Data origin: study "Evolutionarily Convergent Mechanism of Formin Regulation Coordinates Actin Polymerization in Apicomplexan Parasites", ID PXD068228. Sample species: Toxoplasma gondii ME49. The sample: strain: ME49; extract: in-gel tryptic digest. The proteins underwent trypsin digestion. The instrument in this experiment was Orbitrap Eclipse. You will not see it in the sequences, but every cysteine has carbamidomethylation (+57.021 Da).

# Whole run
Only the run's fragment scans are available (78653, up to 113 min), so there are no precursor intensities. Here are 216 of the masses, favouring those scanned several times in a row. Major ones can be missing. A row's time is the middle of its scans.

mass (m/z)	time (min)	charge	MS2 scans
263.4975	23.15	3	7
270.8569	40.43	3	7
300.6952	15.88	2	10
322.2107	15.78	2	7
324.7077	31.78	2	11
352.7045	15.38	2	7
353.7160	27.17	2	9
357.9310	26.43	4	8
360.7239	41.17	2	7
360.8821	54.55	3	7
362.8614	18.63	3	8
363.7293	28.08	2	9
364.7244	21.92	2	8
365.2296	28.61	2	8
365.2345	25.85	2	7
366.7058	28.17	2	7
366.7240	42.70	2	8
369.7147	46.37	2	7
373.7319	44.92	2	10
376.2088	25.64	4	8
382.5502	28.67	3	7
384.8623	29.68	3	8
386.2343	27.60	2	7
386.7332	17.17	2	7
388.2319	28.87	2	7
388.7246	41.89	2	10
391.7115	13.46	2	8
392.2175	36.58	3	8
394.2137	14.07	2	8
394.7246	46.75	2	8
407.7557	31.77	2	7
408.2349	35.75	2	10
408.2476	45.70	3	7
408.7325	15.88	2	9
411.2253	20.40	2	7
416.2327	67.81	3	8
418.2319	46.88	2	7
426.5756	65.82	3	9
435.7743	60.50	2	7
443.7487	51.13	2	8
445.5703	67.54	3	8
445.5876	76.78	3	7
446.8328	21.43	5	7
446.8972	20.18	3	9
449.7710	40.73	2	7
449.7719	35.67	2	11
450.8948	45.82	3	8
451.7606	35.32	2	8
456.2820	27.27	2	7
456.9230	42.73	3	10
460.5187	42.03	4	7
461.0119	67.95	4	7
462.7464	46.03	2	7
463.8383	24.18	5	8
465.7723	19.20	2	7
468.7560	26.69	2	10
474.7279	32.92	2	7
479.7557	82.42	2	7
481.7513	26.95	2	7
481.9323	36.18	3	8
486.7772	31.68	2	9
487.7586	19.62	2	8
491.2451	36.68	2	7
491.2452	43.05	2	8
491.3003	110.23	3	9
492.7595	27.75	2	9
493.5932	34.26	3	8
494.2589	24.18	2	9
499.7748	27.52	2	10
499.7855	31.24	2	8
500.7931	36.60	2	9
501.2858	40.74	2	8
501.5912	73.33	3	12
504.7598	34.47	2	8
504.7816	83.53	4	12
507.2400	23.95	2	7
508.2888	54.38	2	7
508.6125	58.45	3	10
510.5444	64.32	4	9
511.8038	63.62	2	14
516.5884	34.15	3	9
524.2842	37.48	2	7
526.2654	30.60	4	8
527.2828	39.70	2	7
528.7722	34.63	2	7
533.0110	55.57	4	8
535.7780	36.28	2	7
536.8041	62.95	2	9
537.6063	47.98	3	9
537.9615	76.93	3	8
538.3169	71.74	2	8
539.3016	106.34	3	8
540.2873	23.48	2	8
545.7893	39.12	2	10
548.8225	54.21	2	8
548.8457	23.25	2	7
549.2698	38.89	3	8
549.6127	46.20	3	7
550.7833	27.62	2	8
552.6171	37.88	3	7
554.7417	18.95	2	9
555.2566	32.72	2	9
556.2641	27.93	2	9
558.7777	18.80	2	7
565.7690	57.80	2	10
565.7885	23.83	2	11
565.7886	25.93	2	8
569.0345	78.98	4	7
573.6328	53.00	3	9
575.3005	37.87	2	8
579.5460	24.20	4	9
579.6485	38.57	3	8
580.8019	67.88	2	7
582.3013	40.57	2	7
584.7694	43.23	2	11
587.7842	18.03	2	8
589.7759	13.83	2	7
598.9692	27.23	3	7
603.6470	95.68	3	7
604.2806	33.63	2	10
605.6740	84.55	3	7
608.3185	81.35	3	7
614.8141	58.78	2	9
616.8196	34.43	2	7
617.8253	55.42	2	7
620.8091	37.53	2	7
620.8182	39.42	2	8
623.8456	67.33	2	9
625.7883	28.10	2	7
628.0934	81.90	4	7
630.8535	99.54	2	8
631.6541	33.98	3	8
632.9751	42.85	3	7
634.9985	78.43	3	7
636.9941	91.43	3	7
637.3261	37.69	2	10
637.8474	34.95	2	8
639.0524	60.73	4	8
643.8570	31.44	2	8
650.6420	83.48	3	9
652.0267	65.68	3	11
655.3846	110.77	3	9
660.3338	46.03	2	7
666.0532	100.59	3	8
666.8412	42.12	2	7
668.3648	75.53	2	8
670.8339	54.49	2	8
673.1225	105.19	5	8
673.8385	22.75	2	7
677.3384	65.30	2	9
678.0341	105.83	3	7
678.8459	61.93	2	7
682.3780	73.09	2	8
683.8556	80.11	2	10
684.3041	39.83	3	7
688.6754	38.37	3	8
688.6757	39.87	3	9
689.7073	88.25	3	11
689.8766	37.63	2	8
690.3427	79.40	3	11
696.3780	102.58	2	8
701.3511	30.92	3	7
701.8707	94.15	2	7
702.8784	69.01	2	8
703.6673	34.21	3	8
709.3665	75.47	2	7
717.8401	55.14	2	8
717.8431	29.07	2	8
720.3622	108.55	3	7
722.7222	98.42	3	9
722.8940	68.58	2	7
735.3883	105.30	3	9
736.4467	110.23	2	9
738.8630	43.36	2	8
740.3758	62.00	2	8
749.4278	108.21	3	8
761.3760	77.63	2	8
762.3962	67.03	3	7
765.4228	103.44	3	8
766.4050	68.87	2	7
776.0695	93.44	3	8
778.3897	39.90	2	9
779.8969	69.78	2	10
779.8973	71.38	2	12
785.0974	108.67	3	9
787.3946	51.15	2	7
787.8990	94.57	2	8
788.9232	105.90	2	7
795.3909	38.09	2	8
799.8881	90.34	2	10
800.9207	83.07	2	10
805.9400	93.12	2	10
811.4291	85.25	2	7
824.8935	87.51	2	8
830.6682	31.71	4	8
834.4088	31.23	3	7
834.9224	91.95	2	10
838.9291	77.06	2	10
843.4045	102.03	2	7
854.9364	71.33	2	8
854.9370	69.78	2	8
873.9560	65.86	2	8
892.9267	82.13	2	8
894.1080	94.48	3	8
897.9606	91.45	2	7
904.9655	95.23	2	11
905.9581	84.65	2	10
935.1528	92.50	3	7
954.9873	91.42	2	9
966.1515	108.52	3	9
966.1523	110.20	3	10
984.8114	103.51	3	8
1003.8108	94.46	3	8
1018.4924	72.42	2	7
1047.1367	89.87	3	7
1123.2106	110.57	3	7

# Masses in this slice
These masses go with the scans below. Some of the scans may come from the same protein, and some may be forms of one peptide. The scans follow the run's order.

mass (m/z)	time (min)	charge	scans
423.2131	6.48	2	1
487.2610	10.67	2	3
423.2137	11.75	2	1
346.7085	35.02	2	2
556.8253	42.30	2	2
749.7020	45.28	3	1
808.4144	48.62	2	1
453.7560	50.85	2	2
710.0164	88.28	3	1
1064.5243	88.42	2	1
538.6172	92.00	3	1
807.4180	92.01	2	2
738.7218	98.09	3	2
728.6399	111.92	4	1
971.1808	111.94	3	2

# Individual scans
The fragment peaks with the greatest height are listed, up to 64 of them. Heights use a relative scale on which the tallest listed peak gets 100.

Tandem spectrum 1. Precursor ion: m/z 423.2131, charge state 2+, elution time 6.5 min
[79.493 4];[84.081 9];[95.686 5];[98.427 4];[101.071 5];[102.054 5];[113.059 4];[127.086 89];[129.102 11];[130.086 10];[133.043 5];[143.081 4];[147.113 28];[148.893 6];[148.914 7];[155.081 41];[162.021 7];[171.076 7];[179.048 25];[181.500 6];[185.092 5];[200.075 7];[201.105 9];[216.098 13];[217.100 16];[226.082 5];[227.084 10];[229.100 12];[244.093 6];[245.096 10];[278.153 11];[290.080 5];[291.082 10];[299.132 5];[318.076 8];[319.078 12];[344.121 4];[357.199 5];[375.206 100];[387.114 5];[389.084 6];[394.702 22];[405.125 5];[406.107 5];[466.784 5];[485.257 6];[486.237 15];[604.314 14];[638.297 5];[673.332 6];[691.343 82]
Match: GPSTQPMK (confident, 99%)
Ions assigned:
147.113,y1
278.153,y2
375.206,y3
604.314,y5
691.343,y6
394.702,y7^2
155.081,b2
129.102,y1-H2O
130.086,y1-NH3
485.257,y4-H2O
486.237,y4-NH3
673.332,y6-H2O
127.086,a2
185.092,int. PS
201.105,int. PM-CO
229.100,int. PM
84.081,imm K-NH3
101.071,imm Q

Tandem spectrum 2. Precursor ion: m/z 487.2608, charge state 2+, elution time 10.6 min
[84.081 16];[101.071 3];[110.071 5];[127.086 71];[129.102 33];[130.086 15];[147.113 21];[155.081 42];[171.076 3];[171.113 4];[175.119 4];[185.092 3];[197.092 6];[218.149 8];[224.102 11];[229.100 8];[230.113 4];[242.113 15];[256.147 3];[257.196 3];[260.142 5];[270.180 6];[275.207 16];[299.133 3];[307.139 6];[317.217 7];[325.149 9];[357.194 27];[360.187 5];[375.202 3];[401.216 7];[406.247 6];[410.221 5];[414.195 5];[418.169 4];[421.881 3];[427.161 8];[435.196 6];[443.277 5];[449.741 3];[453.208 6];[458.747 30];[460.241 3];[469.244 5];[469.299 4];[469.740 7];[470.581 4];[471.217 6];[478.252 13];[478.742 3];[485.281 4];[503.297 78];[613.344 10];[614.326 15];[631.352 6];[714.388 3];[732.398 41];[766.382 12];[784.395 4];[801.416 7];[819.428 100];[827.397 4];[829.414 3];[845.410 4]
Relative to scan 1, the neutral mass is about 128.10 Da heavier. Shared peaks include that scan's b2 and y1. Shifted by that mass, divided by the ion's charge: that scan's y2 to 406.247 (y3 here), y3 to 503.297 (y4 here), y5 to 732.398 (y6 here), y6 to 819.428 (y7 here), y7^2 to 458.747 (y8^2 here).
Match: GPSTQPMKK (confident, 99%)
Ions assigned:
147.113,y1
275.207,y2
406.247,y3
503.297,y4
631.352,y5
732.398,y6
819.428,y7
410.221,y7^2
458.747,y8^2
155.081,b2
242.113,b3
471.217,b5
827.397,b8
129.102,y1-H2O
130.086,y1-NH3
257.196,y2-H2O
614.326,y5-NH3
714.388,y6-H2O
801.416,y7-H2O
401.216,y7-H2O^2
449.741,y8-H2O^2
224.102,b3-H2O
325.149,b4-H2O
453.208,b5-H2O
127.086,a2
478.252,p-H2O^2
478.742,p-NH3^2
185.092,int. PS
229.100,int. PM
230.113,int. TQ
260.142,int. MK
357.194,int. PMK
414.195,int. PSTQ
84.081,imm K-NH3
101.071,imm Q

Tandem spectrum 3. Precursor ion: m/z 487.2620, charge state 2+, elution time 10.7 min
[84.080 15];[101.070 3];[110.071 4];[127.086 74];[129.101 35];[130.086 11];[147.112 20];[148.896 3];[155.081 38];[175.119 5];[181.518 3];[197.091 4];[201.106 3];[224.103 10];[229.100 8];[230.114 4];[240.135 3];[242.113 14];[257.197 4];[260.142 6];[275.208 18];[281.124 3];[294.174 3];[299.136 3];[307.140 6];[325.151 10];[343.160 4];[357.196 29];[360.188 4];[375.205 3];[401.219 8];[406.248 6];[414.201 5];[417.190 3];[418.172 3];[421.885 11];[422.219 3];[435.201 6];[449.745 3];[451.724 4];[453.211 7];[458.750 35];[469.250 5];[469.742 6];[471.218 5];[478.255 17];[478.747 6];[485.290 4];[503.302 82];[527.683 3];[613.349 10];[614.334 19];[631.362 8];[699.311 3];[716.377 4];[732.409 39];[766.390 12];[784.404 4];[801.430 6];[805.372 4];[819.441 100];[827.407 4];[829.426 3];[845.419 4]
Same precursor as scan 2 and at about the same time. Shared peaks include that scan's y1, y2, y3, y4, y5, y6, y7 and y8^2.
Match: GPSTQPMKK (confident, 99%)
Ions assigned:
147.112,y1
275.208,y2
406.248,y3
503.302,y4
631.362,y5
732.409,y6
819.441,y7
458.750,y8^2
155.081,b2
242.113,b3
343.160,b4
471.218,b5
699.311,b7
827.407,b8
129.101,y1-H2O
130.086,y1-NH3
257.197,y2-H2O
485.290,y4-H2O
614.334,y5-NH3
801.430,y7-H2O
401.219,y7-H2O^2
449.745,y8-H2O^2
224.103,b3-H2O
325.151,b4-H2O
453.211,b5-H2O
127.086,a2
478.255,p-H2O^2
478.747,p-NH3^2
201.106,int. PM-CO
229.100,int. PM
230.114,int. TQ
260.142,int. MK
357.196,int. PMK
414.201,int. PSTQ
84.080,imm K-NH3
101.070,imm Q

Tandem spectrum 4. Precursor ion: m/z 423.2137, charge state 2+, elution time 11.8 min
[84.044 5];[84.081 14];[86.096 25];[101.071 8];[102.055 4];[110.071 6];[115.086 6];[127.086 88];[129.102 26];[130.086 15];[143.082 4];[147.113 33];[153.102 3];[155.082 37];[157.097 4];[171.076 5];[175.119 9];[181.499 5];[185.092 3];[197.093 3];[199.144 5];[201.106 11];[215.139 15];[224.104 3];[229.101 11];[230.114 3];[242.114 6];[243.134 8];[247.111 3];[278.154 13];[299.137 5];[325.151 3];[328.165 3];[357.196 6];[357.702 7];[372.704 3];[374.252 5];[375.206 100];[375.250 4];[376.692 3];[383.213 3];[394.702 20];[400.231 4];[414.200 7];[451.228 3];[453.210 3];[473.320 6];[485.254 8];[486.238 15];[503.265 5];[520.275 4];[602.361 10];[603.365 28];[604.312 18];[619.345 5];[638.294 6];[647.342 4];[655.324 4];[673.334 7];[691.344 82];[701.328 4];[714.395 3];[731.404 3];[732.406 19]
Same precursor as scan 1, but 5 min later. Shared peaks include scan 1's b2, y1, y2, y3, y5, y6 and y7^2.
Match: GPSTQPMK (confident, 99%)
Ions assigned:
147.113,y1
278.154,y2
375.206,y3
503.265,y4
604.312,y5
691.344,y6
394.702,y7^2
155.082,b2
242.114,b3
129.102,y1-H2O
130.086,y1-NH3
357.196,y3-H2O
485.254,y4-H2O
486.238,y4-NH3
673.334,y6-H2O
224.104,b3-H2O
325.151,b4-H2O
453.210,b5-H2O
127.086,a2
157.097,int. PS-CO
185.092,int. PS
201.106,int. PM-CO
229.101,int. PM
230.114,int. TQ
414.200,int. PSTQ
84.044,imm Q-NH3
84.081,imm K-NH3
101.071,imm Q

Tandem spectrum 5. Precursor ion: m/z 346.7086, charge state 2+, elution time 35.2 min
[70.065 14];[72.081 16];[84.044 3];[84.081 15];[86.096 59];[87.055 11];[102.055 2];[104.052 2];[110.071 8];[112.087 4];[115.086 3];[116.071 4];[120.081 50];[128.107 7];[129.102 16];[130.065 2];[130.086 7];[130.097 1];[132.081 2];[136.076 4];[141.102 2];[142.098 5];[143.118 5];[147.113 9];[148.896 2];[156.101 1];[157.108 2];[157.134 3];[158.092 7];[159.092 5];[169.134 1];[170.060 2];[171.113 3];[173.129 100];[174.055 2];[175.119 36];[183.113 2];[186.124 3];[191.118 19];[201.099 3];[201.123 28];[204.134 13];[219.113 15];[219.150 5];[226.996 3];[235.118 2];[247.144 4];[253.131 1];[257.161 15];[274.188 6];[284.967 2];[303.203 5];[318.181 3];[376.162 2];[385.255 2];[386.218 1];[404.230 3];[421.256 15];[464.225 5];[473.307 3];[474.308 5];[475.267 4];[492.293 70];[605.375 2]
Match: no reliable match

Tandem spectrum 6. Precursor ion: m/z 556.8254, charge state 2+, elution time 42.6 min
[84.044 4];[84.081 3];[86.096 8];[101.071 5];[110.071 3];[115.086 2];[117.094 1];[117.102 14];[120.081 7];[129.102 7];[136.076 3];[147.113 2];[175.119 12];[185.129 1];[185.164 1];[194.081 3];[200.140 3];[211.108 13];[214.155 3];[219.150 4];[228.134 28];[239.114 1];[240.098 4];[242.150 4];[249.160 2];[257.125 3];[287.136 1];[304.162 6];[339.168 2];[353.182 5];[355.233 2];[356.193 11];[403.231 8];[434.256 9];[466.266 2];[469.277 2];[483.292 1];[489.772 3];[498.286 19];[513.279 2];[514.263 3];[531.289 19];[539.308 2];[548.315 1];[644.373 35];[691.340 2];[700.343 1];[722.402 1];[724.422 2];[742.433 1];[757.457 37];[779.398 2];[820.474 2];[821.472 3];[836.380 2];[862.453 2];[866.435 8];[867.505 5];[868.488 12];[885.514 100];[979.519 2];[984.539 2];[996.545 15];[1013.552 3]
Match: VQQLLQVER (confident, 99%)
Ions assigned:
175.119,y1
304.162,y2
403.231,y3
531.289,y4
644.373,y5
757.457,y6
885.514,y7
228.134,b2
356.193,b3
469.277,b4
287.136,y2-NH3
513.279,y4-H2O
514.263,y4-NH3
867.505,y7-H2O
868.488,y7-NH3
434.256,y7-H2O^2
996.545,y8-NH3
498.286,y8-H2O^2
211.108,b2-NH3
339.168,b3-NH3
200.140,a2
548.315,p-NH3^2
214.155,int. QL-CO
242.150,int. QL
257.125,int. QQ
355.233,int. QLL
483.292,int. QQLL
84.044,imm E-H2O
86.096,imm L/I
101.071,imm Q

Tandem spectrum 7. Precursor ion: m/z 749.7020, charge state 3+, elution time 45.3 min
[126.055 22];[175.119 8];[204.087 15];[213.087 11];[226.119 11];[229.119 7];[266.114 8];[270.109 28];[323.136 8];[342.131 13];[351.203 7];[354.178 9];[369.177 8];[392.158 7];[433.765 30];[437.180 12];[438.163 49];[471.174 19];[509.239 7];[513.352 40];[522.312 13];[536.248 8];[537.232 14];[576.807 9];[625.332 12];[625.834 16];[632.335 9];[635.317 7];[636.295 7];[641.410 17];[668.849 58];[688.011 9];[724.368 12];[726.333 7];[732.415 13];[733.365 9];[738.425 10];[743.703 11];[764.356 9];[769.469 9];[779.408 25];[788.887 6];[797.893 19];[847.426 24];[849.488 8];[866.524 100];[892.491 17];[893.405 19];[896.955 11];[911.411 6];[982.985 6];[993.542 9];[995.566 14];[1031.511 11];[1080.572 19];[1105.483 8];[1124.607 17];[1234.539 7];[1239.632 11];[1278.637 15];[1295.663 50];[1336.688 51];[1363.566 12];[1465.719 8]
Match: QGPGDVVEEPDEEPQQPLRK (confident, 99%)
Ions assigned:
513.352,y4
641.410,y5
769.469,y6
866.524,y7
433.765,y7^2
995.566,y8
1124.607,y9
1239.632,y10
1336.688,y11
668.849,y11^2
1465.719,y12
733.365,y12^2
797.893,y13^2
847.426,y14^2
896.955,y15^2
982.985,y17^2
1031.511,y18^2
688.011,y18^3
911.411,b9
849.488,y7-NH3
724.368,y12-H2O^2
788.887,y13-H2O^2
266.114,b3-NH3
323.136,b4-NH3
437.180,b5-H2O
438.163,b5-NH3
536.248,b6-H2O
537.232,b6-NH3
635.317,b7-H2O
636.295,b7-NH3
764.356,b8-H2O
893.405,b9-H2O
1105.483,b11-H2O
1363.566,b13-H2O
743.703,p-H2O^3
213.087,int. PD
226.119,int. PQ
229.119,int. VE
270.109,int. PGD
342.131,int. EPD
354.178,int. PQQ
369.177,int. PGDV
471.174,int. EEPD

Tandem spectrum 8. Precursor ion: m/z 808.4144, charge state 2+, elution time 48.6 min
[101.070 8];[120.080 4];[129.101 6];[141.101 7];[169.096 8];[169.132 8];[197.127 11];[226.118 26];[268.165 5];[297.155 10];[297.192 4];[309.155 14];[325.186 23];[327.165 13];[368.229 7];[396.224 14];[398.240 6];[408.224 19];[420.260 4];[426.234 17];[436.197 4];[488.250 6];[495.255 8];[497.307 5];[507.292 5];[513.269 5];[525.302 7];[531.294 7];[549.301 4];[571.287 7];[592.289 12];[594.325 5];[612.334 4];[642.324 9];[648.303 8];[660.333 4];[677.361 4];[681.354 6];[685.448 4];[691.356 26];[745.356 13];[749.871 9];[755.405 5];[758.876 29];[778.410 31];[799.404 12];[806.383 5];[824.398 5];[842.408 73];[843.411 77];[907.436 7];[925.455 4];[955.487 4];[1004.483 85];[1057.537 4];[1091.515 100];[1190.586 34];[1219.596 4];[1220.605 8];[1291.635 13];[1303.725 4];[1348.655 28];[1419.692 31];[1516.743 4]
Match: VPAGTVSPTDVGVCTR (fairly confident, 90%)
Ions assigned:
436.197,y3
592.289,y5
691.356,y6
806.383,y7
907.436,y8
1004.483,y9
1091.515,y10
1190.586,y11
1291.635,y12
1348.655,y13
1419.692,y14
1516.743,y15
758.876,y15^2
197.127,b2
268.165,b3
325.186,b4
426.234,b5
525.302,b6
612.334,b7
925.455,b10
749.871,y15-H2O^2
408.224,b5-H2O
507.292,b6-H2O
594.325,b7-H2O
169.132,a2
297.192,a4
398.240,a5
497.307,a6
799.404,p-H2O^2
141.101,int. PA-CO
169.096,int. PA
226.118,int. PAG
327.165,int. PAGT
513.269,int. PAGTVS

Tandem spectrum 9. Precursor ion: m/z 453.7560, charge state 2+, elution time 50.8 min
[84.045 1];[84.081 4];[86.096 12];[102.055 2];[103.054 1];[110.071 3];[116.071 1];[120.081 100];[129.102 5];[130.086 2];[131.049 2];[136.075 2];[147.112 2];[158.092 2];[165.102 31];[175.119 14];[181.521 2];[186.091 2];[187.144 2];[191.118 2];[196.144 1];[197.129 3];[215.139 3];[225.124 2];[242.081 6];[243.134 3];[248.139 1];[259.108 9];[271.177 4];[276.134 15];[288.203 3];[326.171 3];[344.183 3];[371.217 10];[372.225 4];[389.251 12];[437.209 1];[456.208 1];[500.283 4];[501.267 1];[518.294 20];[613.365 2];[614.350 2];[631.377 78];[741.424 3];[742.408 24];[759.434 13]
Match: FQLETIR (confident, 99%)
Ions assigned:
175.119,y1
288.203,y2
389.251,y3
518.294,y4
631.377,y5
759.434,y6
276.134,b2
158.092,y1-NH3
271.177,y2-NH3
372.225,y3-NH3
500.283,y4-H2O
501.267,y4-NH3
613.365,y5-H2O
614.350,y5-NH3
741.424,y6-H2O
742.408,y6-NH3
371.217,y6-H2O^2
259.108,b2-NH3
248.139,a2
187.144,int. TI-CO
197.129,int. TI-H2O
215.139,int. TI
225.124,int. LE-H2O
243.134,int. LE
326.171,int. LET-H2O
344.183,int. LET
84.045,imm E-H2O
86.096,imm L/I
102.055,imm E
120.081,imm F

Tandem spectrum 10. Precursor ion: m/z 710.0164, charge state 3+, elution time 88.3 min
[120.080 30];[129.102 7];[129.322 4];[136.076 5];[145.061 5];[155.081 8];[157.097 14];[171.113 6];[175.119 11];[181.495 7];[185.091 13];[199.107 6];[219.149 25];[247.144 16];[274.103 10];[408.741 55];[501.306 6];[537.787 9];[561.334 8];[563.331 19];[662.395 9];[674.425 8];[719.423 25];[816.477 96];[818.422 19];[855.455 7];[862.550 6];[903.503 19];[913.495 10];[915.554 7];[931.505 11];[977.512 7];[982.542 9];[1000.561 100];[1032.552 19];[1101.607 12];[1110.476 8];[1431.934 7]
Match: VFTDFSGDSATPSPGVFLQR (fairly confident, 90%)
Ions assigned:
175.119,y1
563.331,y4
662.395,y5
719.423,y6
816.477,y7
408.741,y7^2
903.503,y8
1000.561,y9
1101.607,y10
247.144,b2
982.542,y9-H2O
1110.476,b11-H2O
219.149,a2
129.102,int. GV-CO
145.061,int. SG
155.081,int. PG
157.097,int. GV
171.113,int. TP-CO
185.091,int. PS
199.107,int. TP
274.103,int. DSA
120.080,imm F

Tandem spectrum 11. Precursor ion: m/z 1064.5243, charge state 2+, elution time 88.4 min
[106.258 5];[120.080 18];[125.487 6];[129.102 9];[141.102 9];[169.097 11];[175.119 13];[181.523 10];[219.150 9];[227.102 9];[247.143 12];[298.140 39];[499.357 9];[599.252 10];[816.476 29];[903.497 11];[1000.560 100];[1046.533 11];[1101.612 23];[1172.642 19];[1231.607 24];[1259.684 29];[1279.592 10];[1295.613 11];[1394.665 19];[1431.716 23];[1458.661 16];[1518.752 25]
The same neutral mass as scan 10, in a different charge state and at about the same time. The peaks in common include scan 10's b2, y1, y7, y8, y9 and y10.
Match: VFTDFSGDSATPSPGVFLQR (confident, 99%)
Ions assigned:
175.119,y1
816.476,y7
903.497,y8
1000.560,y9
1101.612,y10
1172.642,y11
1259.684,y12
1431.716,y14
1518.752,y15
247.143,b2
219.150,a2
120.080,imm F

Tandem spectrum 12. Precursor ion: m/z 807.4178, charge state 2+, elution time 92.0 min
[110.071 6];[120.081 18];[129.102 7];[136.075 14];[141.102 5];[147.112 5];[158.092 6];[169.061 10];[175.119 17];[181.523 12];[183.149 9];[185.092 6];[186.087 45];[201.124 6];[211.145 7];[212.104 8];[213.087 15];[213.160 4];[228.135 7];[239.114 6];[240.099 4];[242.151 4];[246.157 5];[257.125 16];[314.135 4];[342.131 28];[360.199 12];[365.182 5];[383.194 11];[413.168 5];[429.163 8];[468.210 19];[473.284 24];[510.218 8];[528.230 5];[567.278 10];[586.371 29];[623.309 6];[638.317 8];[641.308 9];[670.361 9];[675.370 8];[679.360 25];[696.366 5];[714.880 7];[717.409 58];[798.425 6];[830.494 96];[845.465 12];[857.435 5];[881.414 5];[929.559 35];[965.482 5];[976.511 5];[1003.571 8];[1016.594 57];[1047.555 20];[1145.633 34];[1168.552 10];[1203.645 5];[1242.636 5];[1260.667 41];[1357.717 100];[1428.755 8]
Match: ANAPDESVLMLLNAR (confident, 99%)
Ions assigned:
175.119,y1
246.157,y2
360.199,y3
473.284,y4
586.371,y5
717.409,y6
830.494,y7
929.559,y8
1016.594,y9
1145.633,y10
1260.667,y11
1357.717,y12
679.360,y12^2
1428.755,y13
714.880,y13^2
186.087,b2
257.125,b3
670.361,y12-H2O^2
169.061,b2-NH3
239.114,b3-H2O
240.099,b3-NH3
158.092,a2
185.092,int. PD-CO
213.087,int. PD
213.160,int. VL
228.135,int. LN
342.131,int. PDE
413.168,int. APDE
429.163,int. PDES
528.230,int. PDESV

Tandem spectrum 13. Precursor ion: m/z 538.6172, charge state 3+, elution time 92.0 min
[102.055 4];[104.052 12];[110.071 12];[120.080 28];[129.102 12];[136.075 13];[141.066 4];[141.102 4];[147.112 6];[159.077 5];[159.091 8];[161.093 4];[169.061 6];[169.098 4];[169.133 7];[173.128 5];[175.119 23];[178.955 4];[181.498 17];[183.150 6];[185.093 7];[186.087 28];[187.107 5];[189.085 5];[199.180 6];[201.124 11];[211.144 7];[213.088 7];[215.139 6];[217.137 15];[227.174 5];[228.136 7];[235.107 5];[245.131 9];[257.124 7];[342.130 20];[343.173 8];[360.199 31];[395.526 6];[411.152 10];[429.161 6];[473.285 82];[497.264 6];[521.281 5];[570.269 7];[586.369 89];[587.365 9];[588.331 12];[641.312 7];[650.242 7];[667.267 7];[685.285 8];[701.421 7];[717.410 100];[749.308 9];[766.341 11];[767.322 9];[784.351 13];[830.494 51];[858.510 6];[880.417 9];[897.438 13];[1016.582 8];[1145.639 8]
The same neutral mass as scan 12, in a different charge state and at about the same time. Recurring here: that scan's y1, y3, y4, y5, y6, y7, y9 and y10.
Match: ANAPDESVLMLLNAR (confident, 99%)
Ions assigned:
175.119,y1
360.199,y3
473.285,y4
586.369,y5
717.410,y6
830.494,y7
1016.582,y9
1145.639,y10
186.087,b2
257.124,b3
685.285,b7
784.351,b8
897.438,b9
343.173,y3-NH3
169.061,b2-NH3
667.267,b7-H2O
766.341,b8-H2O
767.322,b8-NH3
880.417,b9-NH3
141.102,int. AP-CO
169.098,int. AP
185.093,int. PD-CO
187.107,int. SV
199.180,int. LL-CO
213.088,int. PD
217.137,int. LM-CO
227.174,int. LL
228.136,int. LN
245.131,int. LM
342.130,int. PDE
429.161,int. PDES
641.312,int. PDESVL
102.055,imm E
104.052,imm M

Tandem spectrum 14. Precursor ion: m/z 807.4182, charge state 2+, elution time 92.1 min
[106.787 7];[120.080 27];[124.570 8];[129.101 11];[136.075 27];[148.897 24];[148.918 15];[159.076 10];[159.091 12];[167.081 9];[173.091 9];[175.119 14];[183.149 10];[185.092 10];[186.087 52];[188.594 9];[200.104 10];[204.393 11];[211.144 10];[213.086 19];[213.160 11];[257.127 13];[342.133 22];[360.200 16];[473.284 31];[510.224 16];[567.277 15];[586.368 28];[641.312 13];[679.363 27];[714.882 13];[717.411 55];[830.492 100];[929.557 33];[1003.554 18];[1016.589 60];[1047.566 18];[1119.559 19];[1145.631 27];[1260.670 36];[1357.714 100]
Same precursor as scan 12 and at about the same time. Shared peaks include scan 12's y7, y8, y9, y10, y11, y12, y12^2 and y13^2.
Match: ANAPDESVLMLLNAR (confident, 99%)
Ions assigned:
175.119,y1
360.200,y3
473.284,y4
586.368,y5
717.411,y6
830.492,y7
929.557,y8
1016.589,y9
1145.631,y10
1260.670,y11
1357.714,y12
679.363,y12^2
714.882,y13^2
186.087,b2
257.127,b3
185.092,int. PD-CO
213.086,int. PD
213.160,int. VL
342.133,int. PDE
641.312,int. PDESVL

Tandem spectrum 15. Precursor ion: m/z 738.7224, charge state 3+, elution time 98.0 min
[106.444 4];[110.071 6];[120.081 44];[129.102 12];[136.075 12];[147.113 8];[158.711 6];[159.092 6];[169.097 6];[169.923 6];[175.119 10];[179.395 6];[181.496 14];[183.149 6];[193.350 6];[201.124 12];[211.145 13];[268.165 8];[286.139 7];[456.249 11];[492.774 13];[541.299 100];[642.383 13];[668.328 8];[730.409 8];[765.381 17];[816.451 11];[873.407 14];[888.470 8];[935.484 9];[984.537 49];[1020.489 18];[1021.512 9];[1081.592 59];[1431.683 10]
Match: LGDAVLSGCFLPPASSPLDVAK (fairly confident, 90%)
Ions assigned:
147.113,y1
642.383,y6
816.451,y8
984.537,y10
492.774,y10^2
1081.592,y11
541.299,y11^2
286.139,b3
456.249,b5
873.407,b9
1020.489,b10
129.102,y1-H2O
201.124,y2-NH3
169.097,int. PA
183.149,int. LP-CO
211.145,int. LP
120.081,imm F

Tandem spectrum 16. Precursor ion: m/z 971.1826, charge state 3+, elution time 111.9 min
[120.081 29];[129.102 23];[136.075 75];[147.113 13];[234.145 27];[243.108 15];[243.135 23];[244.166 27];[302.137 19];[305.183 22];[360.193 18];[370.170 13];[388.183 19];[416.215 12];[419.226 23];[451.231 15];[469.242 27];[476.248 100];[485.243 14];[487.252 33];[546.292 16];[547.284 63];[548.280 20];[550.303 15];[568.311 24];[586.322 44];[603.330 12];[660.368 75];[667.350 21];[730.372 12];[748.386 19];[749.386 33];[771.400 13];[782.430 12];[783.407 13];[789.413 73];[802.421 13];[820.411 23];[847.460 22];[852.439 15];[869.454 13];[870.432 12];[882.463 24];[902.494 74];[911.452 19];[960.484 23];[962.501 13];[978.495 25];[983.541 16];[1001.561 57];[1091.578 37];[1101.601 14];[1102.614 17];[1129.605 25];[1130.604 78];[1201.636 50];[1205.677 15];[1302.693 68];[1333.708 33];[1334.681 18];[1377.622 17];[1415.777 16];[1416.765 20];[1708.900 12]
Match: VGSTAAVYASAILEYLTAEVLELAGNASK (confident, 99%)
Ions assigned:
147.113,y1
234.145,y2
305.183,y3
419.226,y4
476.248,y5
547.284,y6
660.368,y7
789.413,y8
902.494,y9
1001.561,y10
1130.604,y11
1201.636,y12
1302.693,y13
1415.777,y14
416.215,b5
487.252,b6
586.322,b7
749.386,b8
978.495,b11
1091.578,b12
1333.708,b14
771.400,y8-H2O
469.242,b6-H2O
568.311,b7-H2O
802.421,b9-H2O
960.484,b11-H2O
129.102,a2
243.108,int. AGN
243.135,int. LE
302.137,int. TAE
136.075,imm Y

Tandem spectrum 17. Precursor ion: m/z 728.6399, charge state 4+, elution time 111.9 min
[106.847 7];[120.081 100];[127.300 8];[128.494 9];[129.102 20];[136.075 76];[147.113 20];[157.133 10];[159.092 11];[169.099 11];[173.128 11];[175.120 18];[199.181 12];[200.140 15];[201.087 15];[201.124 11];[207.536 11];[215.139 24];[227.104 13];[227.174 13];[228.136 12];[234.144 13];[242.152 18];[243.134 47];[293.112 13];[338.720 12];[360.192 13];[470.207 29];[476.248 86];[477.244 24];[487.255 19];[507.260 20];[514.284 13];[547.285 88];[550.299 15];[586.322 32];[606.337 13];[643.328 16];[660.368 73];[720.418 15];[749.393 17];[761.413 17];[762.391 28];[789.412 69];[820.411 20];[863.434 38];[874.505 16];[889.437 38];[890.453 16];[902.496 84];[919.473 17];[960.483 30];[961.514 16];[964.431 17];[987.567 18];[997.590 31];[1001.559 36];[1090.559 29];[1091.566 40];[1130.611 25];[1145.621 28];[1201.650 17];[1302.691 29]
Same neutral mass as scan 16, in a different charge state and at about the same time. The peaks in common include that scan's y6, y7, y8, y9, y10, y11, y12 and y13.
Match: VGSTAAVYASAILEYLTAEVLELAGNASK (confident, 99%)
Ions assigned:
147.113,y1
234.144,y2
476.248,y5
547.285,y6
660.368,y7
789.412,y8
902.496,y9
1001.559,y10
1130.611,y11
1201.650,y12
1302.691,y13
487.255,b6
586.322,b7
749.393,b8
820.411,b9
1091.566,b12
643.328,y13-NH3^2
889.437,b10-H2O
960.483,b11-H2O
129.102,a2
199.181,int. IL-CO
201.087,int. AE
215.139,int. LT
227.174,int. IL
242.152,int. AAV
243.134,int. LE
293.112,int. EY
136.075,imm Y

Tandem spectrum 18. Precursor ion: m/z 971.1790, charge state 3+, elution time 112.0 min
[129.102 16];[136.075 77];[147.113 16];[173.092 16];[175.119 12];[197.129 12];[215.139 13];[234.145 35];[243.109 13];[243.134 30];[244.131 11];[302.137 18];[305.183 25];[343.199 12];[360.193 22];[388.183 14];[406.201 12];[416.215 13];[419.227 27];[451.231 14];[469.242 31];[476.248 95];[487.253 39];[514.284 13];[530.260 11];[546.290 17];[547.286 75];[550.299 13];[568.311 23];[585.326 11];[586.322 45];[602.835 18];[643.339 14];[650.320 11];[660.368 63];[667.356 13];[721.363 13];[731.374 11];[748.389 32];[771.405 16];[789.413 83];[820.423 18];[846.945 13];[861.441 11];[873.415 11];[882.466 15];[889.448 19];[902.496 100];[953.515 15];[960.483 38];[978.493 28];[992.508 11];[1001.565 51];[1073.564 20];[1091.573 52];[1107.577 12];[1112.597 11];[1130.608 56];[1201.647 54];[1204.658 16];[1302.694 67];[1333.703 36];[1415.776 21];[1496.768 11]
Same precursor as scan 16 and at about the same time. Shared peaks include scan 16's y7, y8, y9, y10, y11, y12, y13 and y14.
Match: VGSTAAVYASAILEYLTAEVLELAGNASK (confident, 99%)
Ions assigned:
147.113,y1
234.145,y2
305.183,y3
419.227,y4
476.248,y5
547.286,y6
660.368,y7
789.413,y8
902.496,y9
1001.565,y10
1130.608,y11
1201.647,y12
1302.694,y13
1415.776,y14
244.131,b3
416.215,b5
487.253,b6
586.322,b7
820.423,b9
978.493,b11
1091.573,b12
1204.658,b13
1333.703,b14
1496.768,b15
530.260,y6-NH3
643.339,y7-NH3
771.405,y8-H2O
1112.597,y11-H2O
469.242,b6-H2O
568.311,b7-H2O
731.374,b8-H2O
889.448,b10-H2O
960.483,b11-H2O
1073.564,b12-H2O
129.102,a2
173.092,int. TA
197.129,int. LT-H2O
215.139,int. LT
243.109,int. AGN
243.134,int. LE
302.137,int. TAE
343.199,int. TAAV
406.201,int. LEY
136.075,imm Y

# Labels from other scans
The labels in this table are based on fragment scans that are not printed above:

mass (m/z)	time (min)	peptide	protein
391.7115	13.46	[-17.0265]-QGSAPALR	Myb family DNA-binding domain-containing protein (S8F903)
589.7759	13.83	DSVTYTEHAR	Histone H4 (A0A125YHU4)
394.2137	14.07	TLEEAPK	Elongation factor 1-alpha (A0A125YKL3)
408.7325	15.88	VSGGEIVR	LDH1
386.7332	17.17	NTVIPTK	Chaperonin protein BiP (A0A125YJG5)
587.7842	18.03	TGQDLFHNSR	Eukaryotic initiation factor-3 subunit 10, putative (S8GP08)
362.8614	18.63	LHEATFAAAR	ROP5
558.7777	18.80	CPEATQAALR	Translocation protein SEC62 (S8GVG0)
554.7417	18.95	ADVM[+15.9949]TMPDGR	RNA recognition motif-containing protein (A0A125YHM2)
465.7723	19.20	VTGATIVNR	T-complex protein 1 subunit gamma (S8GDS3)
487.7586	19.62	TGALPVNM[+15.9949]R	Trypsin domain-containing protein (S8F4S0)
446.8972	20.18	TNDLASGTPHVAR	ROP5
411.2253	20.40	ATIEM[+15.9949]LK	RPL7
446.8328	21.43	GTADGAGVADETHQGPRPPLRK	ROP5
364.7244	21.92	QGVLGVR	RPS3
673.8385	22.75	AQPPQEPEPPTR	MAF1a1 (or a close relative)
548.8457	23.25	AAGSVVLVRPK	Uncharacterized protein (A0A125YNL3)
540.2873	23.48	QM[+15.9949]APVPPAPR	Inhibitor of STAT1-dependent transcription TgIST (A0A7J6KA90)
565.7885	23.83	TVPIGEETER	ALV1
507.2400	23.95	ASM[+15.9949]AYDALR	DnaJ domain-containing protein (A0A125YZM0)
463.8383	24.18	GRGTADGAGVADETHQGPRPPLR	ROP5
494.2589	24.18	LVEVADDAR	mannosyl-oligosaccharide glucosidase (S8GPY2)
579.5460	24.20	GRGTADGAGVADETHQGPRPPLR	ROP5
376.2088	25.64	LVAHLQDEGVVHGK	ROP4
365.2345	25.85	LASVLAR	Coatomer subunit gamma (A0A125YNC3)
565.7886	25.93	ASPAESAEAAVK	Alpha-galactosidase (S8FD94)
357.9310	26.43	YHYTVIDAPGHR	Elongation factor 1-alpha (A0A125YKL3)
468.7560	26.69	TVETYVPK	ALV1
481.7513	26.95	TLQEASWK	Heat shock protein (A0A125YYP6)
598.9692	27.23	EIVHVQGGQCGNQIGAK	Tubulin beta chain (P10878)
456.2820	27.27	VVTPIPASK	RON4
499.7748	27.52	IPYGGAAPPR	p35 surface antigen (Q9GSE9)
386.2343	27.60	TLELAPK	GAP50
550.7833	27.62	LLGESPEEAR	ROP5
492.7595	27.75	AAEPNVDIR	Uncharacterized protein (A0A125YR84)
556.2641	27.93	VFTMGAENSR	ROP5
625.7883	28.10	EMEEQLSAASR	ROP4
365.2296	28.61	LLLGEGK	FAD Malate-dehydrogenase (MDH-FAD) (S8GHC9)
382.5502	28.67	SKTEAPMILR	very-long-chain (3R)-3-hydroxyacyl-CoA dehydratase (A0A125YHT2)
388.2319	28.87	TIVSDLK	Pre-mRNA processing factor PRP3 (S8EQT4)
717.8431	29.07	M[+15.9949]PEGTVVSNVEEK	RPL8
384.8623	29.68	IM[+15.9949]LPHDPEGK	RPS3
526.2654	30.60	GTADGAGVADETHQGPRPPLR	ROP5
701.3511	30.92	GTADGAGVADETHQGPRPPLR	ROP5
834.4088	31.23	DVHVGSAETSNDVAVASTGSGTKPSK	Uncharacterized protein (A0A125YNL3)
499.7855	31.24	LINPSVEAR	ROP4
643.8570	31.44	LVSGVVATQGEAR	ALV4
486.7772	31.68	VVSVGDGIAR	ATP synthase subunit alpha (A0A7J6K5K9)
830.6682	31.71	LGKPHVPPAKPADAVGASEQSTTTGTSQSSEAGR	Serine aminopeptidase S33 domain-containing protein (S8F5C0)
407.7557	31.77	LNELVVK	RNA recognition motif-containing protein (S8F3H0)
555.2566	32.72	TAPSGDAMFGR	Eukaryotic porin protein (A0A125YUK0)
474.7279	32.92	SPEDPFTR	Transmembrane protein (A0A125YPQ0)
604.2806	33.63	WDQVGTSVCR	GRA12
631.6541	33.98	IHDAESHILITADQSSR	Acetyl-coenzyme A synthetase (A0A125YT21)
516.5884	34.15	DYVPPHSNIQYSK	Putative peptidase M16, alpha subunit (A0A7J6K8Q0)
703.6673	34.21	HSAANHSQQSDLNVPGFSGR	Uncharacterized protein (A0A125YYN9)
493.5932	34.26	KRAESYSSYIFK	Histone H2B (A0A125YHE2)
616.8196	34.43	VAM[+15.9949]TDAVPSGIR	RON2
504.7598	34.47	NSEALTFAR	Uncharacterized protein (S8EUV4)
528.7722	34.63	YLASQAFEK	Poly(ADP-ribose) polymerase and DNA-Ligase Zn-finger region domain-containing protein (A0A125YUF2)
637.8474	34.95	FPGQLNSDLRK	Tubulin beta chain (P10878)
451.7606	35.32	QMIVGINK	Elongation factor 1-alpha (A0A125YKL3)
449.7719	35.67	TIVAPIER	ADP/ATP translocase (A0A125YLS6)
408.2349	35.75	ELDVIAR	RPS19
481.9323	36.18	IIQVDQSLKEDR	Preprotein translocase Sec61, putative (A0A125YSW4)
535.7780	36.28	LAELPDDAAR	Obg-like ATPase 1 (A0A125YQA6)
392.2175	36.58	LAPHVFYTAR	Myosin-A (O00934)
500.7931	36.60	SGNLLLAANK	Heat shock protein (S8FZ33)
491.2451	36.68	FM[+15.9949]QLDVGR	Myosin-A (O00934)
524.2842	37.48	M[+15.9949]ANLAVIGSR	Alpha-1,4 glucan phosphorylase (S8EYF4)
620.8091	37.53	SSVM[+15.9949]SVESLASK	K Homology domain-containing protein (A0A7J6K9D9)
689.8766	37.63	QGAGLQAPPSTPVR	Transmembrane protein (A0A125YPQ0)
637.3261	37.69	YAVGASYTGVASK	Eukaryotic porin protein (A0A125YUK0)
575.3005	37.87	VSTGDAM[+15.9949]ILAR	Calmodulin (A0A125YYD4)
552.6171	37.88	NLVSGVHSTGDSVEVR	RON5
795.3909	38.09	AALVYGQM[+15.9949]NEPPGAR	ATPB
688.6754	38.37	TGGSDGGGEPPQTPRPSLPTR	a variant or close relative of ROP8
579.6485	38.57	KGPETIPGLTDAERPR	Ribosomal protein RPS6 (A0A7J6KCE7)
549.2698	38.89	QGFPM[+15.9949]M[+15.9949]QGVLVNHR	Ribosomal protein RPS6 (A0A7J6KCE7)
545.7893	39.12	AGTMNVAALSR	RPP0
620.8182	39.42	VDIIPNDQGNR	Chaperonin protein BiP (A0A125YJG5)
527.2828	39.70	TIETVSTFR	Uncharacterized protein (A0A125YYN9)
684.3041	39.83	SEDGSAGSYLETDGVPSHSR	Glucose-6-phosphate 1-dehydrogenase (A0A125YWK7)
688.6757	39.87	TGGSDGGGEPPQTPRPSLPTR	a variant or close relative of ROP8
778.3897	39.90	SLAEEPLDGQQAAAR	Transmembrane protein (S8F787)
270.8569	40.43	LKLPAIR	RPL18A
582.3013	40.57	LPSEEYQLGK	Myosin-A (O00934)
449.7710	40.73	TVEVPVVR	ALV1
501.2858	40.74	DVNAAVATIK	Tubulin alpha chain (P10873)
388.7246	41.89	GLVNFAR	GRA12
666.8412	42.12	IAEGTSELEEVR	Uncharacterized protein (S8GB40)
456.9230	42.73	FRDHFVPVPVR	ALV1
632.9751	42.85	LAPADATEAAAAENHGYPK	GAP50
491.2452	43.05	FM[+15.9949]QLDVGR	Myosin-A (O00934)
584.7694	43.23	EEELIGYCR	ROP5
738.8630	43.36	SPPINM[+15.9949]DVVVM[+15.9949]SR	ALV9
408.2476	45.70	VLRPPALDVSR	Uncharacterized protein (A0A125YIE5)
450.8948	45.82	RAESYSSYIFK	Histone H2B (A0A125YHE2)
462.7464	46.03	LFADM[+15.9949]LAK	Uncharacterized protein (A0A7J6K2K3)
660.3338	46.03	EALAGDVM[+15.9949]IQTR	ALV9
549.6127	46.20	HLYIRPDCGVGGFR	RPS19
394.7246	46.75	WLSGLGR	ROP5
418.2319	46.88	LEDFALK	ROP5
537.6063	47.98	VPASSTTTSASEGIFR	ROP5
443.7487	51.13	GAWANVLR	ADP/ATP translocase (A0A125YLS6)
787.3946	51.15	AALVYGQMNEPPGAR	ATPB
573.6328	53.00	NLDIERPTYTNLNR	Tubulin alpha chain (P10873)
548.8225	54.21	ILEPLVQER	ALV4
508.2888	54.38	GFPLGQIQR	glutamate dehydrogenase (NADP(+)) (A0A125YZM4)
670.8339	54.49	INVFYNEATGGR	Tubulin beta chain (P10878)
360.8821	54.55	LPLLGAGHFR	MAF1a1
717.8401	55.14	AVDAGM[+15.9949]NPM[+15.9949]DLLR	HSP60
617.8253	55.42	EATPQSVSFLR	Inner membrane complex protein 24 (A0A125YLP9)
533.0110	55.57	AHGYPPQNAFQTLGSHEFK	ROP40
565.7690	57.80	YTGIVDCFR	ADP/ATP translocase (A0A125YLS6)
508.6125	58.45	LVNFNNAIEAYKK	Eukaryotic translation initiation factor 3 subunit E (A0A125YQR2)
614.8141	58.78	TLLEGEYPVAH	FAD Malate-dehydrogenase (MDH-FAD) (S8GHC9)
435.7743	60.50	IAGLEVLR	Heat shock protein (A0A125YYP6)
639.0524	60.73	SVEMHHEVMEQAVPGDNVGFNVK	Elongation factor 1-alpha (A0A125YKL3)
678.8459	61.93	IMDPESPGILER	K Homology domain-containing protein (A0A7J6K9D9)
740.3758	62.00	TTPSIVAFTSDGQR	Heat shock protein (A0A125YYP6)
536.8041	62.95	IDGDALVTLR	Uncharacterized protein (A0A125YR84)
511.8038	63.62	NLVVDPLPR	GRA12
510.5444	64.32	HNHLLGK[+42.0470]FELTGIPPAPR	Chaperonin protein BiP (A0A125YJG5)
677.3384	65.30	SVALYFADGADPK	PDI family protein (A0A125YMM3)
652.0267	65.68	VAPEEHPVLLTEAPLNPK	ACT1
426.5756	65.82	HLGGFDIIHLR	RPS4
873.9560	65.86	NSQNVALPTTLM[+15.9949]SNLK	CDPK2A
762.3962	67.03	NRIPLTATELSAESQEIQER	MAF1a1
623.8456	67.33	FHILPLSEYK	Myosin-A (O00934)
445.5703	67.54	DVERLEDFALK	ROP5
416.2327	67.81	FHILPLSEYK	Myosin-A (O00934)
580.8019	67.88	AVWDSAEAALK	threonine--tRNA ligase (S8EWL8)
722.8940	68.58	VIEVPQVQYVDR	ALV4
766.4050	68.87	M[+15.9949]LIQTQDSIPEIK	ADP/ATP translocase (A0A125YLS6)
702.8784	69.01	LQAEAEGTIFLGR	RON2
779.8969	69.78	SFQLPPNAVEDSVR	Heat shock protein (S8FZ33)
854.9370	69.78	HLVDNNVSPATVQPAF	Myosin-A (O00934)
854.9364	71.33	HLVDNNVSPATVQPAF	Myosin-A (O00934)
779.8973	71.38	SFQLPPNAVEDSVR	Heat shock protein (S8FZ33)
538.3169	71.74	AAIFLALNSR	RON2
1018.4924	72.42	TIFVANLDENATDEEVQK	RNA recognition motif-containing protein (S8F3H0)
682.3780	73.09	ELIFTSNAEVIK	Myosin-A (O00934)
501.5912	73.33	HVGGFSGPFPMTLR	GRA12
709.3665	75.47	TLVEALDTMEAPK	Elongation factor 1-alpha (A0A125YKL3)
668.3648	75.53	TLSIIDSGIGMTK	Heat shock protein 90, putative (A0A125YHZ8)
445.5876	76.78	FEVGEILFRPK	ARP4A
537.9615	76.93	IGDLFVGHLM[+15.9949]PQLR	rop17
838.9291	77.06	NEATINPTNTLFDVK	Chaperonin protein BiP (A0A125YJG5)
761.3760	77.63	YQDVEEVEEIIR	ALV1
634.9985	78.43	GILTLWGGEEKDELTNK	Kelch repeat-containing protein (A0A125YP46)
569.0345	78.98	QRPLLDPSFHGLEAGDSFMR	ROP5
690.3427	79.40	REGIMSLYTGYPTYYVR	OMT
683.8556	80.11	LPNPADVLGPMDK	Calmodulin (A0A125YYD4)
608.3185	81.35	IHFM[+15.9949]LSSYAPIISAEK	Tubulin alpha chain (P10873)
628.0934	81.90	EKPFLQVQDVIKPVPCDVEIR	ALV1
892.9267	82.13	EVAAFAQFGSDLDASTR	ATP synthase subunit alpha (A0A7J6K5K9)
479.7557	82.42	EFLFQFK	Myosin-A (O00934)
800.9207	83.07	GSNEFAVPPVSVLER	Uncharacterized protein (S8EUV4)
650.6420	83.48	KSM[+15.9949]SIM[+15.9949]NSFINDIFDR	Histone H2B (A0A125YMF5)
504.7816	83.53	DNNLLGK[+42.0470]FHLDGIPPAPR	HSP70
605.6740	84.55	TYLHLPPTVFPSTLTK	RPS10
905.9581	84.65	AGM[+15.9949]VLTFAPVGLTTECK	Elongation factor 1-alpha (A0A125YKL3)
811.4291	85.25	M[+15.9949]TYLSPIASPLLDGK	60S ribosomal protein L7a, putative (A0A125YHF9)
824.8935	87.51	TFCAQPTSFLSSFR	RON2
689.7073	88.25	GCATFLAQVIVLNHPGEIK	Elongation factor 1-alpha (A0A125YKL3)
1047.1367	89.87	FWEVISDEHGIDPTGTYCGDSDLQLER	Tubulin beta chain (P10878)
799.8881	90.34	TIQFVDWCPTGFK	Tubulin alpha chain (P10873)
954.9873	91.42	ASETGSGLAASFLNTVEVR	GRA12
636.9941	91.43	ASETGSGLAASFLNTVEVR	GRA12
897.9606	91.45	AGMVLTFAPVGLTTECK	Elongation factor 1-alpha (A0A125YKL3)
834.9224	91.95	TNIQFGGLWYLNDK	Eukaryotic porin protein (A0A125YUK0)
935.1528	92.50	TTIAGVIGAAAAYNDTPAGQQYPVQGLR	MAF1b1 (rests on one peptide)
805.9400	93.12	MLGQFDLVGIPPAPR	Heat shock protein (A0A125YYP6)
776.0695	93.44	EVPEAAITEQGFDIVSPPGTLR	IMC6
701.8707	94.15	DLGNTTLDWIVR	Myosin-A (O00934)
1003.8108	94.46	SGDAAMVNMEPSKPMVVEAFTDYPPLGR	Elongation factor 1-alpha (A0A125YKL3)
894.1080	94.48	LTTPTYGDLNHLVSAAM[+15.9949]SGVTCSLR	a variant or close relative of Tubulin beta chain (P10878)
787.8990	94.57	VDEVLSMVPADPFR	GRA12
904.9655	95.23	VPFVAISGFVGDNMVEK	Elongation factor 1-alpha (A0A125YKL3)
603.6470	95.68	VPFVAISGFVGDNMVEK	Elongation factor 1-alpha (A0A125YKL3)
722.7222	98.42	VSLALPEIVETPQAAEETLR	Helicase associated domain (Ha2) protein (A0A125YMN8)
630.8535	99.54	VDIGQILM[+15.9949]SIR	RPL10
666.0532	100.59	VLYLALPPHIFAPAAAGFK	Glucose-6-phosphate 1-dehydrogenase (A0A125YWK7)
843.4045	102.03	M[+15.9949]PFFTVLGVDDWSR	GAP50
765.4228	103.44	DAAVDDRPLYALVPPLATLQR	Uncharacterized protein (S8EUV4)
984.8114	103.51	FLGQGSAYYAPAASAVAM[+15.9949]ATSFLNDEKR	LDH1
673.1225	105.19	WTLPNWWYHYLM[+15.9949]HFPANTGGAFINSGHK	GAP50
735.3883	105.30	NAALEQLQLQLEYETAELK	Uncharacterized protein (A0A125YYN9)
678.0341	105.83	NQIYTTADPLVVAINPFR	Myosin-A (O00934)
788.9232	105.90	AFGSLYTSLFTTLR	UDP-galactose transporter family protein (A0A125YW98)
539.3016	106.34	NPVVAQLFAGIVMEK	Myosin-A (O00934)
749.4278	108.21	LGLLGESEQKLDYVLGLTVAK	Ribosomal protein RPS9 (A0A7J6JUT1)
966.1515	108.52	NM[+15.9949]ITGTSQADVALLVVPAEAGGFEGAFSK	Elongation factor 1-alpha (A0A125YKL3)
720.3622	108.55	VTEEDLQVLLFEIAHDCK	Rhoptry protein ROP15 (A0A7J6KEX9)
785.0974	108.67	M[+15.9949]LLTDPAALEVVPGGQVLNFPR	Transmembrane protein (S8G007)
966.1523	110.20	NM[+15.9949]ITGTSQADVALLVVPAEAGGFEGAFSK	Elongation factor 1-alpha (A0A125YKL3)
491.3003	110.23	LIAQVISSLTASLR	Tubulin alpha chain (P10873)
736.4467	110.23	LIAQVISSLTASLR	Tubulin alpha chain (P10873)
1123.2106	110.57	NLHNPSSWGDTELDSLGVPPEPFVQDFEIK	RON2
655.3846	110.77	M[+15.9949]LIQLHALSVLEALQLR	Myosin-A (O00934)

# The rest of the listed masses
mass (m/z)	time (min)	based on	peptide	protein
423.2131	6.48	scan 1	GPSTQPMK	Histone H2A (A0A125YP81)
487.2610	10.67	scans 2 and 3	GPSTQPMKK	Histone H2A (A0A125YP81)
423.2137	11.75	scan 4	GPSTQPMK	Histone H2A (A0A125YP81)
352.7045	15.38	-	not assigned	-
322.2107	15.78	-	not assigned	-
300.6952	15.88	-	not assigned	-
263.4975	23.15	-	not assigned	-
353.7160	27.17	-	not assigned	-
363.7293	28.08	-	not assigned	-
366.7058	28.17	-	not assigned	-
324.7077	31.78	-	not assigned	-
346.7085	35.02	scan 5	not assigned	-
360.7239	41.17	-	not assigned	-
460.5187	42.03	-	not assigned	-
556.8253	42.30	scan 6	VQQLLQVER	WD domain, G-beta repeat-containing protein (A0A125YYT5)
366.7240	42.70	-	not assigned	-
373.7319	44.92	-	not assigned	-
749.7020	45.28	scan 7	QGPGDVVEEPDEEPQQPLRK	WD domain, G-beta repeat-containing protein (A0A125YYT5)
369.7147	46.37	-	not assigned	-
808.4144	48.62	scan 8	VPAGTVSPTDVGVCTR	WD domain, G-beta repeat-containing protein (A0A125YYT5)
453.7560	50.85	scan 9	FQLETIR	WD domain, G-beta repeat-containing protein (A0A125YYT5)
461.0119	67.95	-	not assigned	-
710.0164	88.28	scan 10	VFTDFSGDSATPSPGVFLQR	WD domain, G-beta repeat-containing protein (A0A125YYT5)
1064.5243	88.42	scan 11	VFTDFSGDSATPSPGVFLQR	WD domain, G-beta repeat-containing protein (A0A125YYT5)
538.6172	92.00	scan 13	ANAPDESVLMLLNAR	WD domain, G-beta repeat-containing protein (A0A125YYT5)
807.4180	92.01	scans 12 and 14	ANAPDESVLMLLNAR	WD domain, G-beta repeat-containing protein (A0A125YYT5)
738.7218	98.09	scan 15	LGDAVLSGCFLPPASSPLDVAK	WD domain, G-beta repeat-containing protein (A0A125YYT5)
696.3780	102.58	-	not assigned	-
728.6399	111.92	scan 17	VGSTAAVYASAILEYLTAEVLELAGNASK	Histone H2A (A0A125YP81)
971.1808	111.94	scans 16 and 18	VGSTAAVYASAILEYLTAEVLELAGNASK	Histone H2A (A0A125YP81)

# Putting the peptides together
- Scans 1, 2, 3, 4, 16, 17 and 18: 3 peptides of Histone H2A (TGME49_300200, A0A125YP81). These scans cover residues 69-97 and 144-152 of its 155 residues.
- Scans 6, 7, 8, 9, 10, 11, 12, 13, 14 and 15: 7 peptides of WD domain, G-beta repeat-containing protein (TGME49_315140, A0A125YYT5). These scans cover residues 1210-1298 and 1350-1369 of its 1462 residues.